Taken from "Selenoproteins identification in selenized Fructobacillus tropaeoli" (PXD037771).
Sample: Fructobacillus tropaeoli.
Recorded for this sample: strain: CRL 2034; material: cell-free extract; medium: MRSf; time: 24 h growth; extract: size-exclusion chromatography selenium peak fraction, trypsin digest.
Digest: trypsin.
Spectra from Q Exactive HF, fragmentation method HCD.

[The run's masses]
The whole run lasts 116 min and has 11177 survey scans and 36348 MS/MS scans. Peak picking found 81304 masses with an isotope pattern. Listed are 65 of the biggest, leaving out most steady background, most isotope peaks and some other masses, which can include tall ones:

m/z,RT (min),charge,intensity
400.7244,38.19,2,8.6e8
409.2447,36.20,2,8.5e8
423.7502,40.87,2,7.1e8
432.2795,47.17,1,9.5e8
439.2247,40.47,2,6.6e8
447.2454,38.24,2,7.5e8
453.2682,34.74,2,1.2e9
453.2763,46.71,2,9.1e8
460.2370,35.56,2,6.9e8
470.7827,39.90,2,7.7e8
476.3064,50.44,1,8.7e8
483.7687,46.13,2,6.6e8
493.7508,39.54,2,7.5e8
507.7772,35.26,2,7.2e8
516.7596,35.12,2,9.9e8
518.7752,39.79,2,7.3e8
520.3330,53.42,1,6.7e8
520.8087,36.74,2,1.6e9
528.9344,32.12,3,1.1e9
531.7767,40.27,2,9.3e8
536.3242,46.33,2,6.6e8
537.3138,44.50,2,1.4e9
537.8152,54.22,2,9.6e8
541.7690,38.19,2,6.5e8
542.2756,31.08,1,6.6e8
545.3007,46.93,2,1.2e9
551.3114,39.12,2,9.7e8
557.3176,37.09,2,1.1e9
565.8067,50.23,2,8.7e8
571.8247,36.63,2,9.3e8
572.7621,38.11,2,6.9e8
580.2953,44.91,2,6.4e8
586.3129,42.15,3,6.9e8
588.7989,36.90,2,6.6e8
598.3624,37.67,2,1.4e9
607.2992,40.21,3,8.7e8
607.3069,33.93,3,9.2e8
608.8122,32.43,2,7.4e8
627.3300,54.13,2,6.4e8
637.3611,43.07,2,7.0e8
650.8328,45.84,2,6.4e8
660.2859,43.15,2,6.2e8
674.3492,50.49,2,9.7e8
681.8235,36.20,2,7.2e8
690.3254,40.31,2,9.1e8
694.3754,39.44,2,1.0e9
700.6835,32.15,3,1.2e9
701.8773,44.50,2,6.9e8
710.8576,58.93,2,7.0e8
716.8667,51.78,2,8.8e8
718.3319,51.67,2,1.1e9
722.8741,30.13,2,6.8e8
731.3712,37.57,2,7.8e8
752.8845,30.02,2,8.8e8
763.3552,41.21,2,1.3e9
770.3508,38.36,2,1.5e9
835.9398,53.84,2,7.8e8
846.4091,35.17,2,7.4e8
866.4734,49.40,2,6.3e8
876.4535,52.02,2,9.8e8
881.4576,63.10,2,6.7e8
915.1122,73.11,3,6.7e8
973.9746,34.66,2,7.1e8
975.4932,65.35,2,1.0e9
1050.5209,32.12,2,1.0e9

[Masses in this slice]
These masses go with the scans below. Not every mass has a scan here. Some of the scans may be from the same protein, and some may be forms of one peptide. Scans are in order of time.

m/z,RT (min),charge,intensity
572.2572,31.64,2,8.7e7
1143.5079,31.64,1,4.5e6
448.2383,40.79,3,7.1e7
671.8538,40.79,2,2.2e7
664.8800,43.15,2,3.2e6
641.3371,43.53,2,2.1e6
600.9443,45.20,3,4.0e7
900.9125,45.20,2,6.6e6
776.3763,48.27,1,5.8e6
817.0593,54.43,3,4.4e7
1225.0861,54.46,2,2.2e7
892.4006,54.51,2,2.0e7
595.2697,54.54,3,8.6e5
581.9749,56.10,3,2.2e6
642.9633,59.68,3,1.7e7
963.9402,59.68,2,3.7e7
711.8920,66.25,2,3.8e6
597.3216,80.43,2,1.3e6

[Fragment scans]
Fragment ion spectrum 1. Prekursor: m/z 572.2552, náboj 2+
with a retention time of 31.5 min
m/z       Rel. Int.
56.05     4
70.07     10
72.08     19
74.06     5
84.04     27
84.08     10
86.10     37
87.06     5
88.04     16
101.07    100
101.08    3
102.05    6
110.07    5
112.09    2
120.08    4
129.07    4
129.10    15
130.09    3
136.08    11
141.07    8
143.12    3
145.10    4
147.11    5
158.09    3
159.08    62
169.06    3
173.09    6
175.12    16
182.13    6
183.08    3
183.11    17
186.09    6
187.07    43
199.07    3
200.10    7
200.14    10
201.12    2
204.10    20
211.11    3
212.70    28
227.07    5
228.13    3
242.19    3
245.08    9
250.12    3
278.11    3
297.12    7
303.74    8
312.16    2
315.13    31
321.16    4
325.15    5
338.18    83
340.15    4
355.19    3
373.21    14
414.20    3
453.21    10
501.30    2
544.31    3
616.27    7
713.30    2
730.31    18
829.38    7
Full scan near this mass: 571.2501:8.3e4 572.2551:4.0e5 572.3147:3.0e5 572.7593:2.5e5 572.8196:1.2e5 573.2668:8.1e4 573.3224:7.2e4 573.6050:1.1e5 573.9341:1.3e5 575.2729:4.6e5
Sequence: DAQVNYDYR (almost certain)
Assigned peaks:
- 72.08: imm V
- 84.04: imm Q-NH3
- 87.06: imm N
- 88.04: a1+
- 101.07: imm Q
- 112.09: imm R-NH3
- 136.08: imm Y
- 158.09: y1-NH3+
- 159.08: a2+
- 169.06: b2-H2O+
- 175.12: y1+
- 187.07: b2+
- 200.10: int AQ
- 200.14: int QV-CO
- 228.13: int QV
- 250.12: int NY-CO
- 278.11: int NY
- 297.12: b3-H2O+
- 315.13: b3+
- 321.16: y2-NH3+
- 338.18: y2+
- 414.20: b4+
- 453.21: y3+
- 616.27: y4+
- 730.31: y5+
- 829.38: y6+

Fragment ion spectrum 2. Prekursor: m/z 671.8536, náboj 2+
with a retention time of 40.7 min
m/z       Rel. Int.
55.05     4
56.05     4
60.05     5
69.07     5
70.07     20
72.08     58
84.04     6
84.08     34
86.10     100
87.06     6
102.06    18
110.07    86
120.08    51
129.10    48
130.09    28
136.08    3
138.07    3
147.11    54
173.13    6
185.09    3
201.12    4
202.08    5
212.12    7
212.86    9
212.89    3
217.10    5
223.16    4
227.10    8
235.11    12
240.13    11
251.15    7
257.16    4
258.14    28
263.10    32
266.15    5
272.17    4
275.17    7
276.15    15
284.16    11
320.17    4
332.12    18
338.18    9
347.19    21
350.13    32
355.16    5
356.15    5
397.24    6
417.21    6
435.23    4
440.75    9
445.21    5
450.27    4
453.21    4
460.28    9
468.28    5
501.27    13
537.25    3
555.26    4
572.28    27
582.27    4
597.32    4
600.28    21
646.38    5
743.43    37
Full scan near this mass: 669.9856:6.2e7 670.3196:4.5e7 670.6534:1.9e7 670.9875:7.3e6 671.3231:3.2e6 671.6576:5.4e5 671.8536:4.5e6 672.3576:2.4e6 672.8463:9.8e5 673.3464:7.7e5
Sequence: FDSLHPSVLAEK (almost certain)
Assigned peaks:
- 60.05: imm S
- 70.07: imm P
- 72.08: imm V
- 84.04: imm E-H2O
- 84.08: imm K-NH3
- 86.10: imm L/I
- 102.06: imm E
- 110.07: imm H
- 120.08: imm F
- 129.10: y1-H2O+
- 130.09: y1-NH3+
- 147.11: y1+
- 173.13: int SL-CO
- 185.09: int PS
- 201.12: int SL
- 223.16: int LH-CO
- 235.11: a2+
- 251.15: int LH
- 258.14: y2-H2O+
- 263.10: b2+
- 266.15: int PSV-H2O
- 276.15: y2+
- 284.16: int PSV
- 320.17: int SLH-H2O
- 332.12: b3-H2O+
- 338.18: int SLH
- 347.19: y3+
- 350.13: b3+
- 397.24: int PSVL
- 440.75: y8++
- 445.21: b4-H2O+
- 453.21: int DSLH
- 460.28: y4+
- 468.28: int PSVLA
- 572.28: a5+
- 582.27: b5-H2O+
- 597.32: int PSVLAE
- 600.28: b5+
- 646.38: y6+
- 743.43: y7+

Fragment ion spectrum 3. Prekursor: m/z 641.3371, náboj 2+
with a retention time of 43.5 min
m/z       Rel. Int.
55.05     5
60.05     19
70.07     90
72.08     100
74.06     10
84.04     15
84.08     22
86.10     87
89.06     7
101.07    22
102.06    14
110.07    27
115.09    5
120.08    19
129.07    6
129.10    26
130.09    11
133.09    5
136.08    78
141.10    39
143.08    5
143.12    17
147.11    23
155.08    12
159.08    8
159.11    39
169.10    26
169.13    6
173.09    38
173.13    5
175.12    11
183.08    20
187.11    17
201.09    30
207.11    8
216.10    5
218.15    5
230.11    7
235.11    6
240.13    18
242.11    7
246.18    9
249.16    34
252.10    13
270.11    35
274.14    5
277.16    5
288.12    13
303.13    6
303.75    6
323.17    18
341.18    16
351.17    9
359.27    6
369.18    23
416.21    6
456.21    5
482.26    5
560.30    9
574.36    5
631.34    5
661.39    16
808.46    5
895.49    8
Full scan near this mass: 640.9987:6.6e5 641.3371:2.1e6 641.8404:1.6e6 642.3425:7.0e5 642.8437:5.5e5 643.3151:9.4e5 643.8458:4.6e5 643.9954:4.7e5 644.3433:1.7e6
Sequence: EASVSFSSQIVK (almost certain)
Assigned peaks:
- 60.05: imm S
- 72.08: imm V
- 84.04: imm E-H2O
- 84.08: imm K-NH3
- 86.10: imm L/I
- 101.07: imm Q
- 102.06: a1+
- 120.08: imm F
- 129.10: y1-H2O+
- 130.09: y1-NH3+
- 147.11: y1+
- 173.09: a2+
- 183.08: b2-H2O+
- 201.09: b2+
- 246.18: y2+
- 270.11: b3-H2O+
- 274.14: int SVS
- 288.12: b3+
- 303.13: int SSQ
- 359.27: y3+
- 369.18: b4-H2O+
- 416.21: int SSQI
- 456.21: b5-H2O+
- 574.36: y5+
- 661.39: y6+
- 808.46: y7+
- 895.49: y8+

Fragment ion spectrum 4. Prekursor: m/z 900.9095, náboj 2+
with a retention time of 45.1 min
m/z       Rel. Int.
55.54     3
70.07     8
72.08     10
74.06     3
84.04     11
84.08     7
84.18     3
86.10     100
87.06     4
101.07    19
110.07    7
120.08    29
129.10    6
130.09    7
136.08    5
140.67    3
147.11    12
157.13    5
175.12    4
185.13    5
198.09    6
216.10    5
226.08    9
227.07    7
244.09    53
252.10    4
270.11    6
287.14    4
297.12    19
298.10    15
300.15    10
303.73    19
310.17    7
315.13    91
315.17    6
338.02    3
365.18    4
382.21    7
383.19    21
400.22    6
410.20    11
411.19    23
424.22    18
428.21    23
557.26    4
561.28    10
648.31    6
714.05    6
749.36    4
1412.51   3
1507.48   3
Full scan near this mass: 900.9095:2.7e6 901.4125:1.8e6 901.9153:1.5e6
Sequence: QDALFSNFETSHNYK (almost certain)
Assigned peaks:
- 74.06: imm T
- 84.04: imm E-H2O
- 84.08: imm K-NH3
- 86.10: imm L/I
- 87.06: imm N
- 101.07: a1+
- 110.07: imm H
- 120.08: imm F
- 129.10: y1-H2O+
- 130.09: y1-NH3+
- 136.08: imm Y
- 147.11: y1+
- 157.13: int AL-CO
- 185.13: int AL
- 216.10: a2+
- 226.08: b2-H2O+
- 227.07: b2-NH3+
- 244.09: b2+
- 287.14: a3+
- 297.12: b3-H2O+
- 298.10: b3-NH3+
- 300.15: int DAL
- 310.17: y2+
- 315.13: b3+
- 400.22: a4+
- 410.20: b4-H2O+
- 411.19: b4-NH3+
- 424.22: y3+
- 428.21: b4+
- 557.26: b5-H2O+
- 561.28: y4+
- 648.31: y5+
- 749.36: y6+

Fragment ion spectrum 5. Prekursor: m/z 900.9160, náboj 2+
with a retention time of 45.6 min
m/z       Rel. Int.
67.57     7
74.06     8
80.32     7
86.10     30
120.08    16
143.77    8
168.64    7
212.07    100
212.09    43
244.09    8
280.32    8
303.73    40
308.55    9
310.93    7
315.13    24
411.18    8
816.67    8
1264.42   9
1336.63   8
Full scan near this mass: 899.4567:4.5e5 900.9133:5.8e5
Sequence: QDALFSNFETSHNYK (about even)
Assigned peaks:
- 74.06: imm T
- 86.10: imm L/I
- 120.08: imm F
- 244.09: b2+
- 315.13: b3+

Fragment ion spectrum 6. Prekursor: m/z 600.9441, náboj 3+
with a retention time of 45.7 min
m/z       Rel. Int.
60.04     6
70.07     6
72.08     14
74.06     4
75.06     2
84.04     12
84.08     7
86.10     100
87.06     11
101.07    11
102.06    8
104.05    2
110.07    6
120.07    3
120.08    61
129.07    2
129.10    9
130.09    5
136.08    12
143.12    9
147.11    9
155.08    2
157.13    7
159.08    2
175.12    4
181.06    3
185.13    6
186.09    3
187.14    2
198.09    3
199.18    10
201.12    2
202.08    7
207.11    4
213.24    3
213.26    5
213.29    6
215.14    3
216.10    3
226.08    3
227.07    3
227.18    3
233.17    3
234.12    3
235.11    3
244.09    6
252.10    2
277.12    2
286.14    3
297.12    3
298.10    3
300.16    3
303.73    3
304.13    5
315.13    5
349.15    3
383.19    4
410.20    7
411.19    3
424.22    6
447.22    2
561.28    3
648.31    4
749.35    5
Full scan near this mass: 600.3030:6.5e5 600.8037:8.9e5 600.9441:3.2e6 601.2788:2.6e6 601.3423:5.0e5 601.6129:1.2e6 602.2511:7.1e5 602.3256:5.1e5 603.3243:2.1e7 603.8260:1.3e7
Same neutral mass as scan 4, in a different charge state. Recurring here: that scan's b2+, b3+, y1+, y3+, y4+, y5+ and y6+.
Sequence: QDALFSNFETSHNYK (almost certain)
Assigned peaks:
- 60.04: imm S
- 74.06: y1++
- 84.04: imm E-H2O
- 84.08: imm K-NH3
- 86.10: imm L/I
- 87.06: imm N
- 101.07: a1+
- 102.06: imm E
- 110.07: imm H
- 120.08: imm F
- 129.10: y1-H2O+
- 130.09: y1-NH3+
- 136.08: imm Y
- 147.11: y1+
- 157.13: int AL-CO
- 185.13: int AL
- 202.08: int SN
- 207.11: int FS-CO
- 216.10: a2+
- 226.08: b2-H2O+
- 227.07: b2-NH3+
- 235.11: int FS
- 244.09: b2+
- 277.12: int FE
- 297.12: b3-H2O+
- 298.10: b3-NH3+
- 300.16: int DAL
- 315.13: b3+
- 349.15: int FSN
- 410.20: b4-H2O+
- 411.19: b4-NH3+
- 424.22: y3+
- 447.22: int DALF
- 561.28: y4+
- 648.31: y5+
- 749.35: y6+

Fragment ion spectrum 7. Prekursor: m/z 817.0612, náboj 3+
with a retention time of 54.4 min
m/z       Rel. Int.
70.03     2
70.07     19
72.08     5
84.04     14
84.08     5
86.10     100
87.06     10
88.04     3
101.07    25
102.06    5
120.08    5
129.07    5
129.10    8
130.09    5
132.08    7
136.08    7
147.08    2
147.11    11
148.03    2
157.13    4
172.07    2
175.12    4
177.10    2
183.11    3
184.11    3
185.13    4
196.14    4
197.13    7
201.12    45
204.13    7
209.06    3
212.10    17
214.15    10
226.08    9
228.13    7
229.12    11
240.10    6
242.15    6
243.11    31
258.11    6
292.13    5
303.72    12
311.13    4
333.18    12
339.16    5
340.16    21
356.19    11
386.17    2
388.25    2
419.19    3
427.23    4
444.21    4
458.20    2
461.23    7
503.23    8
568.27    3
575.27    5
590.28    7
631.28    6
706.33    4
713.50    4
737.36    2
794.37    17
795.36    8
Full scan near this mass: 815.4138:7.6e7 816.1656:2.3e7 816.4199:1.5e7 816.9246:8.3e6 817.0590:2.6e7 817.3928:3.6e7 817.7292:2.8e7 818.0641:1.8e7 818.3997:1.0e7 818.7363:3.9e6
Sequence: DLPNQYQEQALNQIGFEQGEK (highly likely)
Assigned peaks:
- 70.07: imm P
- 84.04: imm E-H2O
- 84.08: imm K-NH3
- 86.10: imm L/I
- 87.06: imm N
- 88.04: a1+
- 101.07: imm Q
- 102.06: imm E
- 120.08: imm F
- 129.10: y1-H2O+
- 130.09: y1-NH3+
- 136.08: imm Y
- 147.11: y1+
- 157.13: int AL-CO
- 184.11: int PN-CO
- 185.13: int AL
- 201.12: a2+
- 212.10: int PN
- 214.15: int QI-CO
- 228.13: int LN
- 229.12: b2+
- 240.10: int QE-H2O
- 242.15: int QI
- 243.11: int NQ
- 258.11: int QE
- 292.13: int QY
- 333.18: y3+
- 340.16: int PNQ
- 356.19: int LNQ
- 386.17: int QEQ
- 427.23: int QALN
- 444.21: y4-NH3+
- 461.23: y4+
- 568.27: b5+
- 575.27: y10++
- 590.28: y5+
- 631.28: int PNQYQ
- 737.36: y6+
- 794.37: y7+

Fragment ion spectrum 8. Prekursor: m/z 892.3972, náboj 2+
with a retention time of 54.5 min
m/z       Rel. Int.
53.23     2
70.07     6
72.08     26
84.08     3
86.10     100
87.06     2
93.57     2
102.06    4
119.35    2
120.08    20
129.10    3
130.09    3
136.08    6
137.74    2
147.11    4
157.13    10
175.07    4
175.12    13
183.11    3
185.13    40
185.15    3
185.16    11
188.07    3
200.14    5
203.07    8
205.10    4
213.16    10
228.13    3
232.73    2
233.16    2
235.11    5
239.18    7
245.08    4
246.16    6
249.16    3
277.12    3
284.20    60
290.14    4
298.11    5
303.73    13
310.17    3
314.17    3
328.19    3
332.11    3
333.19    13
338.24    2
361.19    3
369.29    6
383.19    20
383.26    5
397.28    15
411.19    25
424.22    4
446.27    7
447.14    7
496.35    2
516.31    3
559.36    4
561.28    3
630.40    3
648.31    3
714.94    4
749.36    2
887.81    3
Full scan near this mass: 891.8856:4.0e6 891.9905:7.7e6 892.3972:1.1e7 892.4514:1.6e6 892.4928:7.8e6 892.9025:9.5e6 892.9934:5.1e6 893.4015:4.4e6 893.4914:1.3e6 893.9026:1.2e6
Against scan 4, the neutral mass is about 17.02 Da lighter. The peaks in common include that scan's y1+, y2+, y3+, y4+, y5+ and y6+. Moved by the same mass: that scan's b3+ to 298.11, b4+ to 411.19.
Sequence: (pyro)-QDALFSNFETSHNYK (almost certain)
Assigned peaks:
- 84.08: imm K-NH3
- 86.10: imm L/I
- 87.06: imm N
- 102.06: imm E
- 120.08: imm F
- 129.10: y1-H2O+
- 130.09: y1-NH3+
- 136.08: imm Y
- 147.11: y1+
- 298.11: b3+
- 310.17: y2+
- 383.19: a4+
- 411.19: b4+
- 424.22: y3+
- 561.28: y4+
- 648.31: y5+
- 749.36: y6+
Likely interfering peptide: ALVIVDEGNQNALLSAR/2 at m/z 891.99, with y1+ 175.12, b2+ 185.13, y2+ 246.16, b3+ 284.20, y3+ 333.19, b4+ 397.28, y4+ 446.27, b5+ 496.35

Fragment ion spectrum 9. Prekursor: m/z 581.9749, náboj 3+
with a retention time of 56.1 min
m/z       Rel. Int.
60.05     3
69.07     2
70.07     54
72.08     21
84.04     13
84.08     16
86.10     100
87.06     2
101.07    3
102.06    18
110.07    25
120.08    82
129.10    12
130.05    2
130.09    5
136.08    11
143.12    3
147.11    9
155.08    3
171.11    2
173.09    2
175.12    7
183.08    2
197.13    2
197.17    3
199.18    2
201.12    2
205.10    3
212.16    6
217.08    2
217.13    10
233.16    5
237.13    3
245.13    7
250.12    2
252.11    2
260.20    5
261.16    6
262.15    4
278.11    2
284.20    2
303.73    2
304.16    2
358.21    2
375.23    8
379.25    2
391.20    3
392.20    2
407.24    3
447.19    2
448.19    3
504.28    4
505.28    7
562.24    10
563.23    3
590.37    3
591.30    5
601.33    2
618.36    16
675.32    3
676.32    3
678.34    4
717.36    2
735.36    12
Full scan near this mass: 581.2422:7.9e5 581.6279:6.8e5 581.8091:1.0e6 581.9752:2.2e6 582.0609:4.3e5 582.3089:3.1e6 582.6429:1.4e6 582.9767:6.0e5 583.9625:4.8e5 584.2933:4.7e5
Sequence: KVNYIPFFGSSELSR (almost certain)
Assigned peaks:
- 60.05: imm S
- 70.07: imm P
- 72.08: imm V
- 84.04: imm E-H2O
- 84.08: imm K-NH3
- 86.10: imm L/I
- 87.06: imm N
- 102.06: imm E
- 120.08: imm F
- 136.08: imm Y
- 175.12: y1+
- 201.12: int LS
- 205.10: int FG
- 217.08: int SE
- 245.13: y2-NH3+
- 250.12: int NY-CO
- 262.15: y2+
- 278.11: int NY
- 358.21: b6++
- 375.23: y3+
- 391.20: int NYI
- 392.20: int PFF
- 504.28: y4+
- 505.28: b4+
- 590.37: a5+
- 601.33: b5-NH3+
- 618.36: b5+
- 678.34: y6+
- 717.36: y7-H2O+
- 735.36: y7+

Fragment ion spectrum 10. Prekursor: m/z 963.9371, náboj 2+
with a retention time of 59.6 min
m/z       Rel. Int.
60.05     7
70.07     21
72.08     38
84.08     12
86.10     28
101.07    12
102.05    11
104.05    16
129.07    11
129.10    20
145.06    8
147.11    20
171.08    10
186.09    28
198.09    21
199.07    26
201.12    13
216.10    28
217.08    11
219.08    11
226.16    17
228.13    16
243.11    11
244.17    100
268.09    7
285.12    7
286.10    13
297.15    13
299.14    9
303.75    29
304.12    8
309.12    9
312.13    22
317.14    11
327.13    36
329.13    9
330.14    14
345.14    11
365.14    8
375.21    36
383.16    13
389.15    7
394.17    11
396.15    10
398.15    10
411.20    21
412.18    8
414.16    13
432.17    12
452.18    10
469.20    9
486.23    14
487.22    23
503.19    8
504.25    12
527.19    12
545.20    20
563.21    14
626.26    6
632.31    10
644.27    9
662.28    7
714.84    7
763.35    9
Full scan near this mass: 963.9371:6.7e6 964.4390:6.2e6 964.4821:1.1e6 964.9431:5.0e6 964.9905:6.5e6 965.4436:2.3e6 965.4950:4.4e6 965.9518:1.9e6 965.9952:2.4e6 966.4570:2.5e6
Sequence: AGSESMVQFLNMQEMPK (highly likely)
Assigned peaks:
- 60.05: imm S
- 70.07: imm P
- 72.08: imm V
- 84.08: imm K-NH3
- 86.10: imm L/I
- 101.07: a2+
- 102.05: imm E
- 104.05: imm M
- 129.07: b2+
- 129.10: y1-H2O+
- 145.06: int GS
- 147.11: y1+
- 198.09: b3-H2O+
- 199.07: int SE-H2O
- 216.10: b3+
- 217.08: int SE
- 219.08: int SM
- 226.16: y2-H2O+
- 228.13: int VQ
- 244.17: y2+
- 286.10: int SES-H2O
- 304.12: int SES
- 317.14: a4+
- 327.13: b4-H2O+
- 345.14: b4+
- 375.21: y3+
- 389.15: int MQE
- 414.16: b5-H2O+
- 432.17: b5+
- 486.23: y4-H2O+
- 487.22: y4-NH3+
- 503.19: int NMQE
- 504.25: y4+
- 545.20: b6-H2O+
- 563.21: b6+
- 632.31: y5+
- 644.27: b7-H2O+
- 662.28: b7+
- 763.35: y6+

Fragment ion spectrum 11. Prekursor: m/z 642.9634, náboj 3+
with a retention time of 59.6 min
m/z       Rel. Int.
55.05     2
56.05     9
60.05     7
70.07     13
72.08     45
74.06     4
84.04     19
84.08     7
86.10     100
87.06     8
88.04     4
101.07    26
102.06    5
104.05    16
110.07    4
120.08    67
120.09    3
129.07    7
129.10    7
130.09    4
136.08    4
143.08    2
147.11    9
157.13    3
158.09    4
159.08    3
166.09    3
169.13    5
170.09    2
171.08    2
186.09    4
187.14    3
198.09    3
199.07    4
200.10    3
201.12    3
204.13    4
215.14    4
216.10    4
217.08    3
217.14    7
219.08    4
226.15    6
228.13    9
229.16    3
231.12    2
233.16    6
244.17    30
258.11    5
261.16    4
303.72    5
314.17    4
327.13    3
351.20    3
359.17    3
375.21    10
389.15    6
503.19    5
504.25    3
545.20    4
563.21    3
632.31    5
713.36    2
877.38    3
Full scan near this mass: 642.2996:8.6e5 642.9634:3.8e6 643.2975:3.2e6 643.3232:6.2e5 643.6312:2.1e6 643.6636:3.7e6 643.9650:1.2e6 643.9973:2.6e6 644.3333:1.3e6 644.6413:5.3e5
Same neutral mass as scan 10, at another charge and at about the same time. The peaks in common include that scan's b2+, b3+, b6+, y1+, y2+, y3+, y4+ and y5+.
Sequence: AGSESMVQFLNMQEMPK (almost certain)
Assigned peaks:
- 60.05: imm S
- 70.07: imm P
- 72.08: imm V
- 74.06: y1++
- 84.04: imm E-H2O
- 84.08: imm K-NH3
- 86.10: imm L/I
- 87.06: imm N
- 101.07: a2+
- 102.06: imm E
- 104.05: imm M
- 120.08: imm F
- 129.07: b2+
- 129.10: y1-H2O+
- 130.09: y1-NH3+
- 147.11: y1+
- 198.09: b3-H2O+
- 199.07: int SE-H2O
- 216.10: b3+
- 217.08: int SE
- 219.08: int SM
- 226.15: y2-H2O+
- 228.13: int VQ
- 231.12: int MV
- 233.16: int FL-CO
- 244.17: y2+
- 258.11: int QE
- 261.16: int FL
- 327.13: b4-H2O+
- 359.17: int MVQ
- 375.21: y3+
- 389.15: int MQE
- 503.19: int NMQE
- 504.25: y4+
- 545.20: b6-H2O+
- 563.21: b6+
- 632.31: y5+
- 877.38: y7+

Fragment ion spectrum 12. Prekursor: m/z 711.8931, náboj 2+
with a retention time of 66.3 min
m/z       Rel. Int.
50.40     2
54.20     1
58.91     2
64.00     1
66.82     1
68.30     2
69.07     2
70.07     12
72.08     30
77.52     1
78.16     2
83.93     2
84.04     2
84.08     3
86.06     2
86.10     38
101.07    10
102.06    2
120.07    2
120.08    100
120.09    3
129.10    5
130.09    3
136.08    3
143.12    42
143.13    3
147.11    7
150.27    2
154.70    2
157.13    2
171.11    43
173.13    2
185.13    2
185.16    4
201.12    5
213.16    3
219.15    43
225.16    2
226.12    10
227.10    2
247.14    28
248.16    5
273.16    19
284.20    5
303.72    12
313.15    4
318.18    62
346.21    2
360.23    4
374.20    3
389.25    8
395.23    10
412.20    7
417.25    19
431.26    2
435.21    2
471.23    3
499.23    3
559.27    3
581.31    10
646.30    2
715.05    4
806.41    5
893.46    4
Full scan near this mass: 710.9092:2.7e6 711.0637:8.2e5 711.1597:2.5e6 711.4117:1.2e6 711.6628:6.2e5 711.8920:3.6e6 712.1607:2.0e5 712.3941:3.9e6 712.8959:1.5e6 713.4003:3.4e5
Sequence: AVFVISPQWFTK (almost certain)
Assigned peaks:
- 70.07: imm P
- 72.08: imm V
- 84.04: imm Q-NH3
- 84.08: imm K-NH3
- 86.10: imm L/I
- 101.07: imm Q
- 120.08: imm F
- 129.10: y1-H2O+
- 130.09: y1-NH3+
- 143.12: a2+
- 147.11: y1+
- 171.11: b2+
- 173.13: int IS-CO
- 185.16: int VI-CO
- 201.12: int IS
- 213.16: int VI
- 219.15: int VF-CO
- 226.12: int PQ
- 247.14: int VF
- 248.16: y2+
- 313.15: int SPQ
- 318.18: b3+
- 346.21: int VFV
- 360.23: int FVI
- 389.25: a4+
- 395.23: y3+
- 412.20: int PQW
- 417.25: b4+
- 499.23: int SPQW
- 559.27: int PQWF
- 581.31: y4+
- 806.41: y6+
- 893.46: y7+

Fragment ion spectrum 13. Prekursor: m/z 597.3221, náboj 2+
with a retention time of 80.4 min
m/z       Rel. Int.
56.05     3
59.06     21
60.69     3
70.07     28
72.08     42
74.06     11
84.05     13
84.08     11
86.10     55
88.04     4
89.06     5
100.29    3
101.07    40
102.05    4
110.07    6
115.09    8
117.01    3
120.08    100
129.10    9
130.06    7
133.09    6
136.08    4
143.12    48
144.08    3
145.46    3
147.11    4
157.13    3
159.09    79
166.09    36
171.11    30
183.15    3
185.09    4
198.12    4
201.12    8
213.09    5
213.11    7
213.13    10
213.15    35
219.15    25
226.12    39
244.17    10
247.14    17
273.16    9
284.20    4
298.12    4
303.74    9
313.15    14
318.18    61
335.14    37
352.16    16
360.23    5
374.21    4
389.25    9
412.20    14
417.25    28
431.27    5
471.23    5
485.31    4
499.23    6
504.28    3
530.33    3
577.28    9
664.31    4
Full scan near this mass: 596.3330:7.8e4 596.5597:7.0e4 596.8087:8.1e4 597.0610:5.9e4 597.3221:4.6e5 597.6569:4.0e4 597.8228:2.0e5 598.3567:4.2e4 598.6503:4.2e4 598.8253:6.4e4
Against scan 12, this peptide measures about 229.14 Da lighter. Recurring here: that scan's b2+, b3+ and b4+. Moved by the same mass: scan 12's y3+ to 166.09 (y1+ here), y4+ to 352.16 (y2+ here), y6+ to 577.28 (y4+ here), y7+ to 664.31 (y5+ here).
Sequence: AVFVISPQWF (almost certain)
Assigned peaks:
- 70.07: imm P
- 72.08: imm V
- 84.05: imm Q-NH3
- 86.10: imm L/I
- 101.07: imm Q
- 120.08: imm F
- 143.12: a2+
- 159.09: imm W
- 166.09: y1+
- 171.11: b2+
- 185.09: int SP
- 198.12: int PQ-CO
- 201.12: int IS
- 219.15: int VF-CO
- 226.12: int PQ
- 247.14: int VF
- 313.15: int SPQ
- 318.18: b3+
- 352.16: y2+
- 360.23: int FVI
- 389.25: a4+
- 412.20: int PQW
- 417.25: b4+
- 499.23: int SPQW
- 530.33: b5+
- 577.28: y4+
- 664.31: y5+

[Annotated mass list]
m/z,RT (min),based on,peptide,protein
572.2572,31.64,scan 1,DAQVNYDYR,Protein DltD (A0ABN9YRA3)
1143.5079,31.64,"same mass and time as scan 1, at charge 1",DAQVNYDYR,Protein DltD (A0ABN9YRA3)
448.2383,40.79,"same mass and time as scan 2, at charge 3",FDSLHPSVLAEK,Protein DltD (A0ABN9YRA3)
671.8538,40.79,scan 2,FDSLHPSVLAEK,Protein DltD (A0ABN9YRA3)
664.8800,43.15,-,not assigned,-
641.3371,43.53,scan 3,EASVSFSSQIVK,Protein DltD (A0ABN9YRA3)
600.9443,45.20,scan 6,QDALFSNFETSHNYK,Protein DltD (A0ABN9YRA3)
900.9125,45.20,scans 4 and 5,QDALFSNFETSHNYK,Protein DltD (A0ABN9YRA3)
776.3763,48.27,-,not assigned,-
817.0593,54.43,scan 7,DLPNQYQEQALNQIGFEQGEK,Protein DltD (A0ABN9YRA3)
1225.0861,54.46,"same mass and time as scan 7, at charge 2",DLPNQYQEQALNQIGFEQGEK,Protein DltD (A0ABN9YRA3)
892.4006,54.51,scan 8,(pyro)-QDALFSNFETSHNYK,Protein DltD (A0ABN9YRA3)
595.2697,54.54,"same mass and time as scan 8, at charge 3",(pyro)-QDALFSNFETSHNYK,Protein DltD (A0ABN9YRA3)
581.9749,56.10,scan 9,KVNYIPFFGSSELSR,Protein DltD (A0ABN9YRA3)
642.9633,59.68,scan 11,AGSESMVQFLNMQEMPK,Protein DltD (A0ABN9YRA3)
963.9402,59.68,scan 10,AGSESMVQFLNMQEMPK,Protein DltD (A0ABN9YRA3)
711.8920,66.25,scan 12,AVFVISPQWFTK,Protein DltD (A0ABN9YRA3)
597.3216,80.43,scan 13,AVFVISPQWF,Protein DltD (A0ABN9YRA3)

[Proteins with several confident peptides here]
- Scans 1, 2, 3, 4, 6, 7, 8, 9, 10, 11, 12 and 13: 9 peptides of Protein DltD (R53137_KAKDMLNK_00773, A0ABN9YRA3). These scans cover residues 41-52, 65-91, 104-120, 127-138, 218-232, 241-261 and 288-296 of its 428 residues. Scan 5 may belong here too.